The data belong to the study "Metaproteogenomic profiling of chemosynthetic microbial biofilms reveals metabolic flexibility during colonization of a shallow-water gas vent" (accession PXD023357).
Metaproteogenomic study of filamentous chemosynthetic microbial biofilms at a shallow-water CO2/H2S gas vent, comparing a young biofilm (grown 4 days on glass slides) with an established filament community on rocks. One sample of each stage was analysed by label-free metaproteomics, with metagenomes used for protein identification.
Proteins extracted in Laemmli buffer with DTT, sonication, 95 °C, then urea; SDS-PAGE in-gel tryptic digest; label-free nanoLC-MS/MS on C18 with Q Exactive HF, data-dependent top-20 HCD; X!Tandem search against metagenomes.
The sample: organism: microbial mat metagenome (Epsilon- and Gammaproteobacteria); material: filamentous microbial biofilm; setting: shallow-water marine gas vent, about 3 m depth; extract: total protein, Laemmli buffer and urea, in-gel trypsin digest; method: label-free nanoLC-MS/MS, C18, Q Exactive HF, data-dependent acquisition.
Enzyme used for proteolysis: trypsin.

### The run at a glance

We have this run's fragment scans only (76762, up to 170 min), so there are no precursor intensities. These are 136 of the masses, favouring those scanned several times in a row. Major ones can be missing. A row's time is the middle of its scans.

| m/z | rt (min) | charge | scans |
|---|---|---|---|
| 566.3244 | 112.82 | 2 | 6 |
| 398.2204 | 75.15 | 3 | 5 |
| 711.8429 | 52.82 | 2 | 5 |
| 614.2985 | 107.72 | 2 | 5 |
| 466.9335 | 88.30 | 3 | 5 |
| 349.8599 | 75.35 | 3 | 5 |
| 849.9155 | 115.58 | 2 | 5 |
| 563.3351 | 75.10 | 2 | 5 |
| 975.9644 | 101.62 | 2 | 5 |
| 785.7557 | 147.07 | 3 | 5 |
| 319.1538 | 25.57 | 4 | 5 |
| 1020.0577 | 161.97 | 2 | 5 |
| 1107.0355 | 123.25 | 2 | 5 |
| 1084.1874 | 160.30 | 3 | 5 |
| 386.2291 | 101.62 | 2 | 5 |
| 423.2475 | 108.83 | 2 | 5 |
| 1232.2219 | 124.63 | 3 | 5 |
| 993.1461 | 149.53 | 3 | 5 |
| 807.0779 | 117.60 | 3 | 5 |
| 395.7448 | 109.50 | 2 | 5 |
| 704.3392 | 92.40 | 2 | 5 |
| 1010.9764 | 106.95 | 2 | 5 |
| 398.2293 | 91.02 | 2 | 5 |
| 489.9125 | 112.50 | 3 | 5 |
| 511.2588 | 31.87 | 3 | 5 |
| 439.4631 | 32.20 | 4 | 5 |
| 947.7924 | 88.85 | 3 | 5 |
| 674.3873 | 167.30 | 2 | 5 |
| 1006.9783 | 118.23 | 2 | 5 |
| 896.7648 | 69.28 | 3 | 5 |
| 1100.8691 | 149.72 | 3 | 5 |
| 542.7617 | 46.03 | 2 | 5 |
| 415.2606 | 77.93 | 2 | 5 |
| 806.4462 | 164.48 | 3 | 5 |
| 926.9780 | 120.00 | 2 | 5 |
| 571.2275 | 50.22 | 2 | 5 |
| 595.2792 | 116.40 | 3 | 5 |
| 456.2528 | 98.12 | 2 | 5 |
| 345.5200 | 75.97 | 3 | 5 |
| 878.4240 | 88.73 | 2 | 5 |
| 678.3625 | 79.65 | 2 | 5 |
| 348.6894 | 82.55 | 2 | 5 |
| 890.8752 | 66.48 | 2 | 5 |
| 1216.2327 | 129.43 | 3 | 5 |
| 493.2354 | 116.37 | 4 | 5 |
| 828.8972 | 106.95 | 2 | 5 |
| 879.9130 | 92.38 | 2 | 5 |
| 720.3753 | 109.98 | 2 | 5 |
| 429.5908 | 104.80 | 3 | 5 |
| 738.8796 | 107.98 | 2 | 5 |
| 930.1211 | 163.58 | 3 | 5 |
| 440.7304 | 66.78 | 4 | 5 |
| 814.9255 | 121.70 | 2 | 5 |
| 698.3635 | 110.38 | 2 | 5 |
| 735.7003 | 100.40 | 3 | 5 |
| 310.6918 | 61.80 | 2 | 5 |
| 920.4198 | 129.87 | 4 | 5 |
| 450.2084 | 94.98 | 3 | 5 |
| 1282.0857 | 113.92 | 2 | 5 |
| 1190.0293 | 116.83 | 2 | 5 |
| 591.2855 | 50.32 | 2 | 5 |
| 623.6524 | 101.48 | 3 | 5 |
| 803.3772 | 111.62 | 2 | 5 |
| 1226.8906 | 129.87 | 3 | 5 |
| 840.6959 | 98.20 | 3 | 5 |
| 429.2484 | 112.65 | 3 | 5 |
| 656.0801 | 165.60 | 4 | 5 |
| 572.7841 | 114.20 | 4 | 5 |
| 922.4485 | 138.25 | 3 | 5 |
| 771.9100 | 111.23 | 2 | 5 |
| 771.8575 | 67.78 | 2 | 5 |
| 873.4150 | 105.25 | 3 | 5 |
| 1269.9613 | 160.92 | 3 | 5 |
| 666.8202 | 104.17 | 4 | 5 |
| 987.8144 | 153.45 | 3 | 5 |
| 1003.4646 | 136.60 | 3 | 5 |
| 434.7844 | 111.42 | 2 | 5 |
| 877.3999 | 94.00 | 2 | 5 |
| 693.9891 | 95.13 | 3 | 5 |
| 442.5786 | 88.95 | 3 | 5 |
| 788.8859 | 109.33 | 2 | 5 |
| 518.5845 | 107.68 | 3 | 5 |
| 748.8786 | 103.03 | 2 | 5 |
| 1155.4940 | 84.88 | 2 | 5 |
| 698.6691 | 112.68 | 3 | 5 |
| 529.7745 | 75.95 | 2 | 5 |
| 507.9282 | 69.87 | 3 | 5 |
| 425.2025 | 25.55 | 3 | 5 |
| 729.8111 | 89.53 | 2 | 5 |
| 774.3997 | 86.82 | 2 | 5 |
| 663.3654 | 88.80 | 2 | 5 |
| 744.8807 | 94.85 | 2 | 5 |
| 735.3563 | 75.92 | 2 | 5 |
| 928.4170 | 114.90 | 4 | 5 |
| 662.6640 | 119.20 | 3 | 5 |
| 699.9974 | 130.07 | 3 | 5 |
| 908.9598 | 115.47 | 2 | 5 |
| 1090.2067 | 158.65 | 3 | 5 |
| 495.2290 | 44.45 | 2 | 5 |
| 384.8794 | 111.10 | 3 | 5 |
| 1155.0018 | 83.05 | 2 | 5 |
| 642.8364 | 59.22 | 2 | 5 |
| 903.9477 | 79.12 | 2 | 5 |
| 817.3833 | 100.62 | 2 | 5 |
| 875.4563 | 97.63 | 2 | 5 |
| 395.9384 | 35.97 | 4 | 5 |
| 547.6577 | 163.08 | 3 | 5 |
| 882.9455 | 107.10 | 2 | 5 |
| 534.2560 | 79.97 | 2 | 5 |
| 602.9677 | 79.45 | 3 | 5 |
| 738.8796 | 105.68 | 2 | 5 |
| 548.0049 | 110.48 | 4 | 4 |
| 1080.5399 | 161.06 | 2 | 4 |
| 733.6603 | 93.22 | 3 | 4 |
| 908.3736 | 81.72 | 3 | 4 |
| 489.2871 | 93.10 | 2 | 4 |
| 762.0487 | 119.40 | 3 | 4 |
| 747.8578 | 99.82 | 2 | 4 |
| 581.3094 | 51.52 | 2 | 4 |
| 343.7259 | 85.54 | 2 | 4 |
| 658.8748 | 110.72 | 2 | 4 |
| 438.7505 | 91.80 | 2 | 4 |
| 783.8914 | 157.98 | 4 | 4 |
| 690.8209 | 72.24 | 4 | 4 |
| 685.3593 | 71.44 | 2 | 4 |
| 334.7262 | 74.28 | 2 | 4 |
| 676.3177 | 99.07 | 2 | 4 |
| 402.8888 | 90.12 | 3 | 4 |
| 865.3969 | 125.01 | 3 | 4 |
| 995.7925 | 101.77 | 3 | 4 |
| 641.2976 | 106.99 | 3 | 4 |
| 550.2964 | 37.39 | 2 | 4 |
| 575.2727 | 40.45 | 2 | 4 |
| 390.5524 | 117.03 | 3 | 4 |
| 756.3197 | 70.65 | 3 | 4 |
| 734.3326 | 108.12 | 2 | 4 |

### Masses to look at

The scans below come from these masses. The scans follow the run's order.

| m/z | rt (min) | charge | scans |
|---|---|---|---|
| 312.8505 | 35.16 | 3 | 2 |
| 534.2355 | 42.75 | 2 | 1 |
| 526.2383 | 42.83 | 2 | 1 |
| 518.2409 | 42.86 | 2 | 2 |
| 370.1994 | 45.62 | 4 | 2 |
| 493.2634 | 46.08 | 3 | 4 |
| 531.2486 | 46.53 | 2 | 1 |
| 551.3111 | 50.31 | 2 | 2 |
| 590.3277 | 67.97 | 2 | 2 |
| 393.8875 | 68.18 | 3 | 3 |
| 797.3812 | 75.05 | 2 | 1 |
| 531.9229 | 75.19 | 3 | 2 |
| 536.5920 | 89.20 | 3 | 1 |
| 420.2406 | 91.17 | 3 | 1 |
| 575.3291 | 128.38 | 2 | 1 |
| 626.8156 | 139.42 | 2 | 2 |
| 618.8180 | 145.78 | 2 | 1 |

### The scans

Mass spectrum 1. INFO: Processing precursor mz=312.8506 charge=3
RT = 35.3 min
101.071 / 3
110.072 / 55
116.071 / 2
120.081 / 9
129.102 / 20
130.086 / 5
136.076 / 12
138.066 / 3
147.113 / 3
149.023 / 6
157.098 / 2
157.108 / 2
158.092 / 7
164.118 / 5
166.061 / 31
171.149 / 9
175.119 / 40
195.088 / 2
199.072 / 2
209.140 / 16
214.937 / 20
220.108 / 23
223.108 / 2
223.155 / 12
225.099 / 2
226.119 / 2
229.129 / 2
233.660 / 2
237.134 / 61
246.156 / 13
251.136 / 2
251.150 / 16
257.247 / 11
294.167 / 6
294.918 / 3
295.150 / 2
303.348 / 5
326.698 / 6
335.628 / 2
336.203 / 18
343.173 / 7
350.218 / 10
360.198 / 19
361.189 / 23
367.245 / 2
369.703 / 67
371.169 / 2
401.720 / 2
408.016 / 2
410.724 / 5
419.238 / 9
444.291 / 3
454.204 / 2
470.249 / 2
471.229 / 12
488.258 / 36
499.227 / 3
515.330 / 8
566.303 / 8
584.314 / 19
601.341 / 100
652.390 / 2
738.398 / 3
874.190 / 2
Fragment ions: y1 175.119, y2 246.156, y3 360.198, y4 488.258, y5 601.341, y6 738.398, y6^2+ 369.703, y7^2+ 419.238, b3 336.203, y1-H2O 157.108, y1-NH3 158.092, y2-NH3 229.129, y3-NH3 343.173, y4-H2O 470.249, y4-NH3 471.229, y5-NH3 584.314, y6-NH3^2+ 361.189, y7-NH3^2+ 410.724, a2 171.149, internal VH-CO 209.140, internal HL-CO 223.155, internal VH 237.134, internal HL 251.150, internal VHL 350.218, immonium Q 101.071, immonium H 110.072
Likeliest peptide: VVHLQNAR 99%

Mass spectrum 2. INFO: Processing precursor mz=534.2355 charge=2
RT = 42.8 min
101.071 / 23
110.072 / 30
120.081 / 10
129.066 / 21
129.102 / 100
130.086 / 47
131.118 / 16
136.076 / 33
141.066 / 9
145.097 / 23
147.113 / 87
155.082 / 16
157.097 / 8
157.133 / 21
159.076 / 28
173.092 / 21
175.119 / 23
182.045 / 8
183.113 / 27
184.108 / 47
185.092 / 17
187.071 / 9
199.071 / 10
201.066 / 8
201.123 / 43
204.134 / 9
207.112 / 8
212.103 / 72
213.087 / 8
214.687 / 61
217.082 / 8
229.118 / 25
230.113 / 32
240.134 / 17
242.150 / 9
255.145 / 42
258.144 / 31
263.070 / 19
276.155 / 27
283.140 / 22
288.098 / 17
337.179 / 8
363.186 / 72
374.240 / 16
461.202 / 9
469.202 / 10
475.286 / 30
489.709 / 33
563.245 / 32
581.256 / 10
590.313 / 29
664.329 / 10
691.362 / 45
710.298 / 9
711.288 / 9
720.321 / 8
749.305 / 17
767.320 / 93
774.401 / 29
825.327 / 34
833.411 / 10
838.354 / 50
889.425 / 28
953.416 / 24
Fragment ions: y1 147.113, y2 276.155, y3 363.186, y4 581.256, y5 710.298, y6 767.320, y7 838.354, b2 129.066, b3 230.113, y1-H2O 129.102, y1-NH3 130.086, y2-H2O 258.144, y4-H2O 563.245, y6-H2O 749.305, y8-H2O^2+ 461.202, y9-H2O^2+ 489.709, b3-H2O 212.103, b4-H2O 283.140, b6-H2O 469.202, a2 101.071, internal GT-H2O 141.066, internal TA-CO 145.097, internal TA-H2O 155.082, internal GT 159.076, internal TA 173.092, internal GE 187.071, internal SE-H2O 199.071, internal SE 217.082
Likeliest peptide: AGTAGEW[Dioxidation]SEK 90%

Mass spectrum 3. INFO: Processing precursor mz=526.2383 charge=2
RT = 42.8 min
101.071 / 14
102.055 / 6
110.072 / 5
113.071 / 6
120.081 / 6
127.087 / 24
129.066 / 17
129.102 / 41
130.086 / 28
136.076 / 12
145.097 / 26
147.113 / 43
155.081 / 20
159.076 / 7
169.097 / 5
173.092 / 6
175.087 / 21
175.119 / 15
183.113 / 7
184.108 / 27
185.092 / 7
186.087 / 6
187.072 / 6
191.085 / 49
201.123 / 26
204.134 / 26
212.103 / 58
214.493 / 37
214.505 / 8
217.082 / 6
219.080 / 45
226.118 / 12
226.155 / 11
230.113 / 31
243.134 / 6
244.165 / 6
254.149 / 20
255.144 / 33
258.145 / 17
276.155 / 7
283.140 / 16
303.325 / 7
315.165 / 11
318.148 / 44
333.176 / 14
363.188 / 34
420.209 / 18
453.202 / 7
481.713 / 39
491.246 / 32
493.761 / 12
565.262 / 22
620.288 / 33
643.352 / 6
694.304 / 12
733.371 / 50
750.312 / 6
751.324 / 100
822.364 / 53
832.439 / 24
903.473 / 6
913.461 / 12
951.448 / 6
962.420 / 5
Compared with scan 2, the neutral mass is about 15.99 Da lighter. Recurring here: scan 2's b2, b3, y1, y2 and y3. Shifted by that mass: that scan's y4 to 565.262, y5 to 694.304, y6 to 751.324, y7 to 822.364.
Fragment ions: y1 147.113, y2 276.155, y3 363.188, y4 565.262, y5 694.304, y6 751.324, y7 822.364, b2 129.066, b3 230.113, y1-H2O 129.102, y1-NH3 130.086, y2-H2O 258.145, y8-H2O^2+ 453.202, y9-H2O 962.420, y9-H2O^2+ 481.713, b3-H2O 212.103, b4-H2O 283.140, a2 101.071, immonium E 102.055
Likeliest peptide: AGTAGEW[Oxidation]SEK 90%

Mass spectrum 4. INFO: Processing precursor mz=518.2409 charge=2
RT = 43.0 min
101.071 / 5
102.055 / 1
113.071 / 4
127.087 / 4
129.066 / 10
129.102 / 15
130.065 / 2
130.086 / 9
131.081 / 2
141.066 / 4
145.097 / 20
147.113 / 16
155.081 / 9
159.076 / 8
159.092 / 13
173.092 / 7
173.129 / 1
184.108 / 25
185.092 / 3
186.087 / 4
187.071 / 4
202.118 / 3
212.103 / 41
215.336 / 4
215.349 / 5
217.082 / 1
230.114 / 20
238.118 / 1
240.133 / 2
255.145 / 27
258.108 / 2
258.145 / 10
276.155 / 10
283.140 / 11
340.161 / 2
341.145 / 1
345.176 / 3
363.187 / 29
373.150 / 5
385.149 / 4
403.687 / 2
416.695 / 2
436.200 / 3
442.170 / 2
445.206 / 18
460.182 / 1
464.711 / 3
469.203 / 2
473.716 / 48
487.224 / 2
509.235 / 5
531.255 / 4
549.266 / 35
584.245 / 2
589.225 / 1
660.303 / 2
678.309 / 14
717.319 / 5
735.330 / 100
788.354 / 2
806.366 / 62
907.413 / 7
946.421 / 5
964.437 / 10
Compared with scan 3, this peptide measures about 15.99 Da lighter. The peaks in common include scan 3's b2, b3, y1, y2 and y3. Shifted by that mass: scan 3's y4 to 549.266, y5 to 678.309, y6 to 735.330, y7 to 806.366.
Fragment ions: y1 147.113, y2 276.155, y3 363.187, y4 549.266, y5 678.309, y6 735.330, y7 806.366, y7^2+ 403.687, y8 907.413, y9 964.437, b2 129.066, b3 230.114, y1-H2O 129.102, y1-NH3 130.086, y2-H2O 258.145, y3-H2O 345.176, y4-H2O 531.255, y5-H2O 660.303, y6-H2O 717.319, y7-H2O 788.354, y8-H2O^2+ 445.206, y9-H2O 946.421, y9-H2O^2+ 473.716, b3-H2O 212.103, b4-H2O 283.140, b5-H2O 340.161, b6-H2O 469.203, a2 101.071, a3 202.118, precursor-H2O^2+ 509.235, internal GT-CO 131.081, internal GT-H2O 141.066, internal TA-CO 145.097, internal TA-H2O 155.081, internal GT 159.076, internal TA 173.092, internal GE 187.071, internal SE 217.082, internal AGE 258.108, internal GEW 373.150, internal GEWS 460.182, immonium E 102.055, immonium W 159.092
Likeliest peptide: AGTAGEWSEK 99%

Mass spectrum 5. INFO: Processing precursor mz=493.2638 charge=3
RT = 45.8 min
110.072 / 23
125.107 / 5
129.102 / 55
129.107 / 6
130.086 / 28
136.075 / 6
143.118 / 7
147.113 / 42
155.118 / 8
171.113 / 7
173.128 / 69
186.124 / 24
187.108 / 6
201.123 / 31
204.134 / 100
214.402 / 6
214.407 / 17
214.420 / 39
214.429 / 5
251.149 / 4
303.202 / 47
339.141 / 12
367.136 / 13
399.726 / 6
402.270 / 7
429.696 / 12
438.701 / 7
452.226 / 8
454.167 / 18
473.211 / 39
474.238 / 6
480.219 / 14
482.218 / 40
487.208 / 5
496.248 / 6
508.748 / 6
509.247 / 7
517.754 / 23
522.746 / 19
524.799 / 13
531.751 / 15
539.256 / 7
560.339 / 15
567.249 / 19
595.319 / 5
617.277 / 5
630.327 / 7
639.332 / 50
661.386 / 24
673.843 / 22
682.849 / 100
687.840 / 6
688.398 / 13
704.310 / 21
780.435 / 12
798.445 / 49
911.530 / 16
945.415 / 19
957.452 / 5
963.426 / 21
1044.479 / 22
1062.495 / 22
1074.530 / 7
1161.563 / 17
Fragment ions: y1 147.113, y2 204.134, y3 303.202, y4 402.270, y6 560.339, y7 661.386, y8 798.445, y8^2+ 399.726, y9 911.530, y10^2+ 524.799, y13^2+ 639.332, y14^2+ 682.849, b2 201.123, b6 567.249, y1-H2O 129.102, y1-NH3 130.086, y2-H2O 186.124, y2-NH3 187.108, y8-H2O 780.435, y13-H2O^2+ 630.327, y14-H2O^2+ 673.843, b10-H2O 957.452, a2 173.128, a6 539.256, internal HL 251.149, internal GGDH 367.136, immonium H 110.072
Likeliest peptide: LSGGDHLHTGTVVGK 99%

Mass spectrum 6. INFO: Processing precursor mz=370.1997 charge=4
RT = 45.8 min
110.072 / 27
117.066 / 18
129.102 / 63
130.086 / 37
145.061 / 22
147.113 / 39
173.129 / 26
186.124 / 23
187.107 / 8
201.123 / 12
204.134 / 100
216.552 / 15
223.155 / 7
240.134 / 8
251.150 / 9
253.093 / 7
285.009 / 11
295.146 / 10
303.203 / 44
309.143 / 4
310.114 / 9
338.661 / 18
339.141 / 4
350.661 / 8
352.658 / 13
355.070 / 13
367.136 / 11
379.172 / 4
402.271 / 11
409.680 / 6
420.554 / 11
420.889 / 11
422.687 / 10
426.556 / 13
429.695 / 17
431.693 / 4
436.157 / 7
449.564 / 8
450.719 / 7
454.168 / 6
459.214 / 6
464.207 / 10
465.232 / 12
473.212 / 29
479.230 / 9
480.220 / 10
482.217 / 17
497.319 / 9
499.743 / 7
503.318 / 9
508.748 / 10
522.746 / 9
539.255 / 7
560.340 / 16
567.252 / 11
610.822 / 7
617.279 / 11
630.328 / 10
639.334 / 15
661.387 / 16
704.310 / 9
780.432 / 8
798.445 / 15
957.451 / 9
Same neutral mass as scan 5, in a different charge state and at about the same time. Shared peaks include that scan's y1, y2, y3, y4, y6, y7, y8 and y13^2+.
Fragment ions: y1 147.113, y2 204.134, y3 303.203, y4 402.271, y5 503.318, y6 560.340, y7 661.387, y8 798.445, y12^2+ 610.822, y13^2+ 639.334, y13^3+ 426.556, b2 201.123, b6 567.252, y1-H2O 129.102, y1-NH3 130.086, y2-H2O 186.124, y2-NH3 187.107, y8-H2O 780.432, y13-H2O^2+ 630.328, b3-H2O 240.134, b9-H2O^2+ 450.719, b10-H2O 957.451, b10-H2O^2+ 479.230, a2 173.129, a6 539.255, internal SG-CO 117.066, internal SG 145.061, internal HL-CO 223.155, internal HL 251.150, internal DH 253.093, internal GDH 310.114, internal GGDH 367.136, immonium H 110.072
Likeliest peptide: LSGGDHLHTGTVVGK 99%

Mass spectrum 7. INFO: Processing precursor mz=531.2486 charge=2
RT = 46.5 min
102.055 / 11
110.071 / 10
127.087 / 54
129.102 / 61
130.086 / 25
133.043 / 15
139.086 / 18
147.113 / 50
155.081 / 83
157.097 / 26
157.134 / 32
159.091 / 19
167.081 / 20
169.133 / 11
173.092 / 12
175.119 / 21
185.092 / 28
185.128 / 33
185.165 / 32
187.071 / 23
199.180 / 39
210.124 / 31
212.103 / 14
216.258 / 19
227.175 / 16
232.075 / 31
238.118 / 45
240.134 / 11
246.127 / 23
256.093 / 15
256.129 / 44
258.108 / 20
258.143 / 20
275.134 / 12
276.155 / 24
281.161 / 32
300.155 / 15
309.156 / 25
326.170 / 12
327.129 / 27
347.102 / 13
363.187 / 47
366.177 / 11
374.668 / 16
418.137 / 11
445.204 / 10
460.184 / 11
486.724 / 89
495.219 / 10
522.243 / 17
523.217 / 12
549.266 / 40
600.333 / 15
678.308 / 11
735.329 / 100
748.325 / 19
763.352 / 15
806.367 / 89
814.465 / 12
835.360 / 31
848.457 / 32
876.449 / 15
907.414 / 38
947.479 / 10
Relative to scan 4, the neutral mass is about 26.02 Da heavier. Recurring here: scan 4's y1, y2, y3, y4, y5, y6, y7 and y8. Moved by the same mass: that scan's b2 to 155.081, b3 to 256.129.
Fragment ions: y1 147.113, y2 276.155, y3 363.187, y4 549.266, y5 678.308, y6 735.329, y7 806.367, y8 907.414, b2 155.081, b3 256.129, y1-H2O 129.102, y1-NH3 130.086, y2-H2O 258.143, y8-H2O^2+ 445.204, b3-H2O 238.118, b4-H2O 309.156, b5-H2O 366.177, b6-H2O 495.219, a2 127.087, precursor-H2O^2+ 522.243, internal TA 173.092, internal GE 187.071, internal AGE 258.108, internal GEWS 460.184, immonium E 102.055, immonium W 159.091
Likeliest peptide: [Delta:H(2)C(2)]-AGTAGEWSEK 85%

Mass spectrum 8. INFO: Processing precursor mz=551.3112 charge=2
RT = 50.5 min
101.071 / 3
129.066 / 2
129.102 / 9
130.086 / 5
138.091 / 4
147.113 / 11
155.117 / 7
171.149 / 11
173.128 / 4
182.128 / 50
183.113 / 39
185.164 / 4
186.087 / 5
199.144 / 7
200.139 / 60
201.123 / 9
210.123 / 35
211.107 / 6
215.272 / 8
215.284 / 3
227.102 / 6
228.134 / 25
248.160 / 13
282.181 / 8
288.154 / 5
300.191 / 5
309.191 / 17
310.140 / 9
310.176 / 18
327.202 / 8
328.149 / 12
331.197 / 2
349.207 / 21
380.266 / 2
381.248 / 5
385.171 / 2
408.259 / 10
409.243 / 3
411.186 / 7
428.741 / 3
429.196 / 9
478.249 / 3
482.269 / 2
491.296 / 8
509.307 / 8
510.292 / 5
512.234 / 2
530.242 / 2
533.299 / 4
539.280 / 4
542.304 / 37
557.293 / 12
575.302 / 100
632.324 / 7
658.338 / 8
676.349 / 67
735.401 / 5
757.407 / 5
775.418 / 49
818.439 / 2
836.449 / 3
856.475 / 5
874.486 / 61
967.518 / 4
Fragment ions: y1 147.113, y2 248.160, y3 349.207, y4 478.249, y5 575.302, y5^2+ 288.154, y6 676.349, y7 775.418, y8 874.486, b2 228.134, b3 327.202, y1-H2O 129.102, y1-NH3 130.086, y3-H2O 331.197, y5-H2O 557.293, y6-H2O 658.338, y7-H2O 757.407, y8-H2O 856.475, y8-H2O^2+ 428.741, b2-H2O 210.123, b2-NH3 211.107, b3-H2O 309.191, b3-NH3 310.176, b4-H2O 408.259, b4-NH3 409.243, b5-H2O 509.307, b5-NH3 510.292, b7-H2O 735.401, b8-H2O 836.449, a1 101.071, a2 200.139, precursor-H2O^2+ 542.304, internal VV-CO 171.149, internal VT-CO 173.128, internal VT-H2O 183.113, internal VV 199.144, internal VT 201.123, internal PE 227.102, internal VVT-H2O 282.181, internal VVT 300.191, internal TPE-H2O 310.140, internal TPE 328.149, internal TPET 429.196
Likeliest peptide: QVVVTPETTK 99%

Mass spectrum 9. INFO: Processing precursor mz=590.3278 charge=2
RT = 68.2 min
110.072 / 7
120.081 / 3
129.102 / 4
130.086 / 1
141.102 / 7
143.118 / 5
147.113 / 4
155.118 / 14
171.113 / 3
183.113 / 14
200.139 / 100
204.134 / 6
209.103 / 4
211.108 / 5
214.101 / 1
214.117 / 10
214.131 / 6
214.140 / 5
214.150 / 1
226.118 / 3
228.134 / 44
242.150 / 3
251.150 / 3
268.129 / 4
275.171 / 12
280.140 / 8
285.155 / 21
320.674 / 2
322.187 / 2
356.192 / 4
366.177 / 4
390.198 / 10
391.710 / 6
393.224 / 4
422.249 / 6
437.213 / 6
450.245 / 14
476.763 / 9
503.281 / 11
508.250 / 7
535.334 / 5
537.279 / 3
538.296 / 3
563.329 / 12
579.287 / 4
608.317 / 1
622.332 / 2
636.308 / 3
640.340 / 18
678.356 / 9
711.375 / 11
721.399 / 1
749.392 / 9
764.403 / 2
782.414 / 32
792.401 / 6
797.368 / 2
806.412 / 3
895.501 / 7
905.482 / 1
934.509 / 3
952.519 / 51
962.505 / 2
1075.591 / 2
Fragment ions: y1 147.113, y2 204.134, y3 275.171, y4 390.198, y5 503.281, y6 640.340, y6^2+ 320.674, y7 711.375, y7^2+ 356.192, y8 782.414, y8^2+ 391.710, y9 895.501, y10 952.519, y10^2+ 476.763, b2 228.134, b3 285.155, b9 905.482, y1-H2O 129.102, y1-NH3 130.086, y6-H2O 622.332, y8-H2O 764.403, y10-H2O 934.509, b2-NH3 211.108, b3-NH3 268.129, a2 200.139, internal IG-CO 143.118, internal IG 171.113, internal AH 209.103, internal GIA 242.150, internal HI 251.150, internal AAH 280.140, internal AHI 322.187, internal HID 366.177, internal IAAH 393.224, internal AHID 437.213, immonium H 110.072
Likeliest peptide: NIGIAAHIDAGK 99%

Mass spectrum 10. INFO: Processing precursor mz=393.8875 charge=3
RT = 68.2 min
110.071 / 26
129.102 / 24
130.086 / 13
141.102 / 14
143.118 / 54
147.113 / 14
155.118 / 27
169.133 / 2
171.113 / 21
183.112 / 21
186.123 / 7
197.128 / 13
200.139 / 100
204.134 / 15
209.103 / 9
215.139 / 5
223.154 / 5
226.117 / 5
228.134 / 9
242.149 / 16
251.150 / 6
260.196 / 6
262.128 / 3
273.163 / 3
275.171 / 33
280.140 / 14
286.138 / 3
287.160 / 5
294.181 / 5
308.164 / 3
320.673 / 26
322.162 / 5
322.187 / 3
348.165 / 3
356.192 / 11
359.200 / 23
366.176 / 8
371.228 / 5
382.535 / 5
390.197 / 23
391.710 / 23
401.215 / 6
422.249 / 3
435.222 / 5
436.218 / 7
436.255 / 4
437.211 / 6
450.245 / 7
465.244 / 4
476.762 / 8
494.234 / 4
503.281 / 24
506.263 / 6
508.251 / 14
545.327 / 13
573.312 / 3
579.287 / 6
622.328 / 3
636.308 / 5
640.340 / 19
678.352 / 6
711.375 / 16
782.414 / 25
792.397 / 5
The same neutral mass as scan 9, at another charge and at about the same time. Recurring here: that scan's y5, y6, y6^2+, y7, y7^2+, y8, y8^2+ and y10^2+.
Fragment ions: y1 147.113, y2 204.134, y3 275.171, y4 390.197, y5 503.281, y6 640.340, y6^2+ 320.673, y7 711.375, y7^2+ 356.192, y8 782.414, y8^2+ 391.710, y10^2+ 476.762, b2 228.134, y1-H2O 129.102, y1-NH3 130.086, y2-H2O 186.123, y6-H2O 622.328, a2 200.139, internal IG-CO 143.118, internal IG 171.113, internal AH 209.103, internal HI-CO 223.154, internal GIA 242.149, internal HI 251.150, internal AAH 280.140, internal AHI 322.187, internal HID 366.176, internal AHID 437.211, immonium H 110.071
Likeliest peptide: NIGIAAHIDAGK 99%

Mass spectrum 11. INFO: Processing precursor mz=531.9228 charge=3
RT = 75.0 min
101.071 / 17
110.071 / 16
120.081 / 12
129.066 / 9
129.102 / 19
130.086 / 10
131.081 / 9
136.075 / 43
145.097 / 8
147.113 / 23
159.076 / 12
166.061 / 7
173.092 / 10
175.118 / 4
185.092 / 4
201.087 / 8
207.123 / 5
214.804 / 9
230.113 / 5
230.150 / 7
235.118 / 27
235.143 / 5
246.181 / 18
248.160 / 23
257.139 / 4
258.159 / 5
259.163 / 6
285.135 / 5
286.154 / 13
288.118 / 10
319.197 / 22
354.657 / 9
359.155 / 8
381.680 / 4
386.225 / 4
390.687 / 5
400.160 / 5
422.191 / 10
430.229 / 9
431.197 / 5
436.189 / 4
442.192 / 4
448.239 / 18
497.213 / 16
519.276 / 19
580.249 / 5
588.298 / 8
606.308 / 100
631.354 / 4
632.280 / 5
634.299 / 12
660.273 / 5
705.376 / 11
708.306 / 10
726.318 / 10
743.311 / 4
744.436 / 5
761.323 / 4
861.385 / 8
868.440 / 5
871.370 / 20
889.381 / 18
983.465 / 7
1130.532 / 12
Fragment ions: y1 147.113, y2 248.160, y3 319.197, y4 448.239, y5 519.276, y6 606.308, y7 705.376, y8 868.440, y9 983.465, y10 1130.532, y11^2+ 634.299, b2 129.066, b3 230.113, b7 726.318, b8 889.381, y1-H2O 129.102, y1-NH3 130.086, y2-H2O 230.150, y4-H2O 430.229, y6-H2O 588.298, b7-H2O 708.306, b7-H2O^2+ 354.657, b8-H2O 871.370, b8-H2O^2+ 436.189, a2 101.071, a8 861.385, internal SA-CO 131.081, internal AT-CO 145.097, internal SA 159.076, internal AT 173.092, internal AE 201.087, internal PH-CO 207.123, internal PH 235.118, internal HF-CO 257.139, internal HF 285.135, internal SAE 288.118, internal SAEA 359.155, internal HFD 400.160, internal PHFD 497.213, internal PHFDY 660.273, immonium H 110.071, immonium F 120.081, immonium Y 136.075
Likeliest peptide: GATPHFDYVSAEATK 99%

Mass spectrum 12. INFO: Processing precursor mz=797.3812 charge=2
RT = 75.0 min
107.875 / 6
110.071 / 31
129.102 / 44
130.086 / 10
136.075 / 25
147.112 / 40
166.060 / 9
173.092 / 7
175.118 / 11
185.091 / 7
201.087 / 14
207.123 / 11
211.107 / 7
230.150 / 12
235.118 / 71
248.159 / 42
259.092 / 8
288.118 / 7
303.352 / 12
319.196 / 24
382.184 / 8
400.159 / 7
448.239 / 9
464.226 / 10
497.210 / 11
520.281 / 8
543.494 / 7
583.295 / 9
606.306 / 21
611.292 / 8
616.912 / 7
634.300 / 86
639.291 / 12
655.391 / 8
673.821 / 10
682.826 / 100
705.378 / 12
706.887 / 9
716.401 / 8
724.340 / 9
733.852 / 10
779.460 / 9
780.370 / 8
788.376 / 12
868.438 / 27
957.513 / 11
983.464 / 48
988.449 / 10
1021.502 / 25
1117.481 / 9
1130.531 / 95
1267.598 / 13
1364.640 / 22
Same neutral mass as scan 11, at another charge and at about the same time. The peaks in common include scan 11's y3, y4, y6, y7, y8, y9, y10 and y11^2+.
Fragment ions: y1 147.112, y2 248.159, y3 319.196, y4 448.239, y6 606.306, y7 705.378, y8 868.438, y9 983.464, y10 1130.531, y11 1267.598, y11^2+ 634.300, y12 1364.640, y12^2+ 682.826, b5 464.226, b6 611.292, b9 988.449, y1-H2O 129.102, y1-NH3 130.086, y2-H2O 230.150, y12-H2O^2+ 673.821, a6 583.295, precursor-H2O^2+ 788.376, internal AT 173.092, internal AE 201.087, internal PH-CO 207.123, internal PH 235.118, internal SAE 288.118, internal PHF 382.184, internal HFD 400.159, internal PHFD 497.210, immonium H 110.071, immonium Y 136.075
Likeliest peptide: GATPHFDYVSAEATK 99%

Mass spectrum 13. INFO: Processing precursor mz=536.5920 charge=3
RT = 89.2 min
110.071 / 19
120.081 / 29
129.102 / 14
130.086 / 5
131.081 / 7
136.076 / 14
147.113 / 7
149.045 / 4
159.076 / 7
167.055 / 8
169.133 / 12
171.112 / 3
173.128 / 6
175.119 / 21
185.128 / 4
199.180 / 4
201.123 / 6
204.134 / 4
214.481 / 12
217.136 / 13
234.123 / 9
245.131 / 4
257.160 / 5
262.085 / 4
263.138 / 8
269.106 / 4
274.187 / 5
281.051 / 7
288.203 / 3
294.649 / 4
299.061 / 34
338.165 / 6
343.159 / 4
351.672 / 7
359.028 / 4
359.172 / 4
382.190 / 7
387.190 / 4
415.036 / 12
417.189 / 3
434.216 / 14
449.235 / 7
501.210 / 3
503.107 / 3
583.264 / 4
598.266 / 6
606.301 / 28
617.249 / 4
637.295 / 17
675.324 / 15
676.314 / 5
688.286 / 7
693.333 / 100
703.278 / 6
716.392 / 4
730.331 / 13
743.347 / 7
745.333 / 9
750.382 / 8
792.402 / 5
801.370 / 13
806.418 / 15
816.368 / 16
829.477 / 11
Fragment ions: nothing assigned
Likeliest peptide: none found

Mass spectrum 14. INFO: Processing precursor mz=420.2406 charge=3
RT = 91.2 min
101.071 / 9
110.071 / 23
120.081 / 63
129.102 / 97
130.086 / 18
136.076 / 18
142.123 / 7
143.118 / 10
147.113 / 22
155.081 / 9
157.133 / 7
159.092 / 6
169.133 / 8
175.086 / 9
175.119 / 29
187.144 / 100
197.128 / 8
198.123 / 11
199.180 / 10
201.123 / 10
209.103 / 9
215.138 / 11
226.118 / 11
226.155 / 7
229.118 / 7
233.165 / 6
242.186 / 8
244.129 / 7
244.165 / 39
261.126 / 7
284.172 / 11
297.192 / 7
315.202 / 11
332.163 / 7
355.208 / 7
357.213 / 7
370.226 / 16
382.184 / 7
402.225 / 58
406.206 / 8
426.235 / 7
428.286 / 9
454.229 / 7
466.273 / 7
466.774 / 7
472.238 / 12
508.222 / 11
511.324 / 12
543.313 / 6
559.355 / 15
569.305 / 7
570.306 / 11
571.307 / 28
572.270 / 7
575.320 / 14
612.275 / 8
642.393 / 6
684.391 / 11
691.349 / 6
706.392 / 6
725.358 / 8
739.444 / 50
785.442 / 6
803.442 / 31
Fragment ions: y1 147.113, y2 244.165, y3 315.202, y4 428.286, y5 575.320, b2 244.129, b3 357.213, b4 472.238, b5 571.307, b6 684.391, y1-H2O 129.102, y1-NH3 130.086, y2-H2O 226.155, y3-H2O 297.192, y5-CH4SO 511.324, b2-H2O 226.118, b4-H2O 454.229, a5 543.313
Likeliest peptide: KDLDVIM[Oxidation]IAPK 99%

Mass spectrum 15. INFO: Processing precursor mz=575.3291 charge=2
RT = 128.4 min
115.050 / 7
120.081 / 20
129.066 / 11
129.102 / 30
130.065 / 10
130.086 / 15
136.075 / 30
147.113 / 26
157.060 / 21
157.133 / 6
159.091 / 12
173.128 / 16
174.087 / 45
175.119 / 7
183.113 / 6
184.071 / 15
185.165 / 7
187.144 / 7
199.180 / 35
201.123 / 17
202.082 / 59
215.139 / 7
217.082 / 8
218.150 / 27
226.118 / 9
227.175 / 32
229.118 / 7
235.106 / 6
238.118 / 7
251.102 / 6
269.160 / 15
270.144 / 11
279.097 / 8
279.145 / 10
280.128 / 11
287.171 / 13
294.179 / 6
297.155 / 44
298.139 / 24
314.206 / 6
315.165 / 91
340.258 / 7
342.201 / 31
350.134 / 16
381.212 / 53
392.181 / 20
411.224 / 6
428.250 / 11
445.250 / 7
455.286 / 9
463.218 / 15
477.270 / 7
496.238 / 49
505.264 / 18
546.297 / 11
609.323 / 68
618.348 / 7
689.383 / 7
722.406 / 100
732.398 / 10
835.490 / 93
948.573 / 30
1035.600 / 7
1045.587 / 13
Fragment ions: y1 147.113, y2 218.150, y3 381.212, y4 496.238, y5 609.323, y6 722.406, y7 835.490, y8 948.573, y9 1035.600, b2 202.082, b3 315.165, b4 428.250, y1-H2O 129.102, y1-NH3 130.086, y2-NH3 201.123, b2-H2O 184.071, b3-H2O 297.155, b3-NH3 298.139, b4-NH3 411.224, a2 174.087, a3 287.171, internal LL-CO 199.180, internal LL 227.175, internal ID 229.118, internal YA 235.106, internal DY-CO 251.102, internal DY 279.097, internal SLL 314.206, internal LLL 340.258, internal LID 342.201, internal DYA 350.134, internal IDY 392.181, internal LLID 455.286, internal IDYA 463.218, internal LIDY 505.264, immonium Y 136.075
Likeliest peptide: NSLLLIDYAK 99%

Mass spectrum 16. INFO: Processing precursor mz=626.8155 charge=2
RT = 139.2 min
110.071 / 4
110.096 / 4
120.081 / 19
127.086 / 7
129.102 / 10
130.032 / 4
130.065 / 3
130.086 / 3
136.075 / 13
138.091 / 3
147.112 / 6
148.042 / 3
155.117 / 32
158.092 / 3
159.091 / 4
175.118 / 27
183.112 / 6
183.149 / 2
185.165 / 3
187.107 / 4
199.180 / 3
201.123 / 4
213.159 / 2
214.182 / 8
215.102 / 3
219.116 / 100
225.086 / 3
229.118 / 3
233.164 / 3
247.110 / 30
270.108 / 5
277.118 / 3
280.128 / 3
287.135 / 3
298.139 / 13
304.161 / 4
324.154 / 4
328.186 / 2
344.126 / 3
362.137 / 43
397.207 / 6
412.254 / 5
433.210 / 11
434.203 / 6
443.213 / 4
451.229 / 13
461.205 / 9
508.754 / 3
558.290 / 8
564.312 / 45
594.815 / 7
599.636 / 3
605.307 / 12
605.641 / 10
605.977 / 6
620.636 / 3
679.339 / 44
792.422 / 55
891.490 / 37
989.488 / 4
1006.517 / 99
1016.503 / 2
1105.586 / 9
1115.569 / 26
Fragment ions: y1 175.118, y2 304.161, y3 451.229, y4 564.312, y5 679.339, y6 792.422, y7 891.490, y8 1006.517, y9 1105.586, b2 247.110, b3 362.137, b4 461.205, y1-NH3 158.092, y2-NH3 287.135, y3-NH3 434.203, y8-NH3 989.488, b2-CH4SO 183.112, b3-CH4SO 298.139, b3-H2O 344.126, b4-CH4SO 397.207, a2 219.116, a4 433.210, precursor-CH4SO^2+ 594.815, internal VI-CO 185.165, internal VD-CO 187.107, internal ID-CO 201.123, internal VI 213.159, internal VD 215.102, internal ID 229.118, internal FE 277.118, internal DVI 328.186, internal DVID 443.213, immonium F 120.081
Likeliest peptide: M[Oxidation]VDVIDIFER 99%

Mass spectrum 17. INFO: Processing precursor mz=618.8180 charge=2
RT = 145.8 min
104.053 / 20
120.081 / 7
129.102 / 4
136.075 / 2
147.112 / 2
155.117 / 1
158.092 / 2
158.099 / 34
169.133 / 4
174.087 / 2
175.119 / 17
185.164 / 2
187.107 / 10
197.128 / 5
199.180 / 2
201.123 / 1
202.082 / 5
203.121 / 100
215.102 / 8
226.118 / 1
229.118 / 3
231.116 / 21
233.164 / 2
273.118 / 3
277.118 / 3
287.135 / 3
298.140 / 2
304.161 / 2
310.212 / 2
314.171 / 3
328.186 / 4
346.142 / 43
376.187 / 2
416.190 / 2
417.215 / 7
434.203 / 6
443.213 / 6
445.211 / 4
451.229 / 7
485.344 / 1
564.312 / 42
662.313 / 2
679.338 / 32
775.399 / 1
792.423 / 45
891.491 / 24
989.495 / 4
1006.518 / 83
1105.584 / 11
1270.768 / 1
Against scan 16, this peptide measures about 16.00 Da lighter. Shared peaks include that scan's y2, y3, y4, y5, y6, y7, y8 and y9. Moved by the same mass: scan 16's b2 to 231.116, b3 to 346.142, b4 to 445.211.
Fragment ions: y1 175.119, y2 304.161, y3 451.229, y4 564.312, y5 679.338, y6 792.423, y7 891.491, y8 1006.518, y9 1105.584, b2 231.116, b3 346.142, b4 445.211, y1-NH3 158.092, y2-NH3 287.135, y3-NH3 434.203, y5-NH3 662.313, y6-NH3 775.399, y8-NH3 989.495, a2 203.121, a4 417.215, internal VD-CO 187.107, internal ID-CO 201.123, internal VD 215.102, internal ID 229.118, internal FE 277.118, internal VDV 314.171, internal DVI 328.186, internal DIF 376.187, internal DVID 443.213, immonium M 104.053, immonium F 120.081
Likeliest peptide: MVDVIDIFER 99%

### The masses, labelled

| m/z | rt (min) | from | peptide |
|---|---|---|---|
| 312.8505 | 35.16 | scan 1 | VVHLQNAR |
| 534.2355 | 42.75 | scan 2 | AGTAGEW[Dioxidation]SEK |
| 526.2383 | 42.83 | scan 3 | AGTAGEW[Oxidation]SEK |
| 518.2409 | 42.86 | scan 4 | AGTAGEWSEK |
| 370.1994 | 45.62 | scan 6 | LSGGDHLHTGTVVGK |
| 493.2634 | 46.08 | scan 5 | LSGGDHLHTGTVVGK |
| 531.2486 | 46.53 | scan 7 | [Delta:H(2)C(2)]-AGTAGEWSEK |
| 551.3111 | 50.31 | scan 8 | QVVVTPETTK |
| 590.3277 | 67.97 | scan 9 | NIGIAAHIDAGK |
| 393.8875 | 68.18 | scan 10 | NIGIAAHIDAGK |
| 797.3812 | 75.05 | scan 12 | GATPHFDYVSAEATK |
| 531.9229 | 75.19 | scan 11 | GATPHFDYVSAEATK |
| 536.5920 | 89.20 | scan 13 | unknown |
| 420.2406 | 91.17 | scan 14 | KDLDVIM[Oxidation]IAPK |
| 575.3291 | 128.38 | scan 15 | NSLLLIDYAK |
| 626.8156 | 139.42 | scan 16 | M[Oxidation]VDVIDIFER |
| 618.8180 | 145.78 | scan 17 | MVDVIDIFER |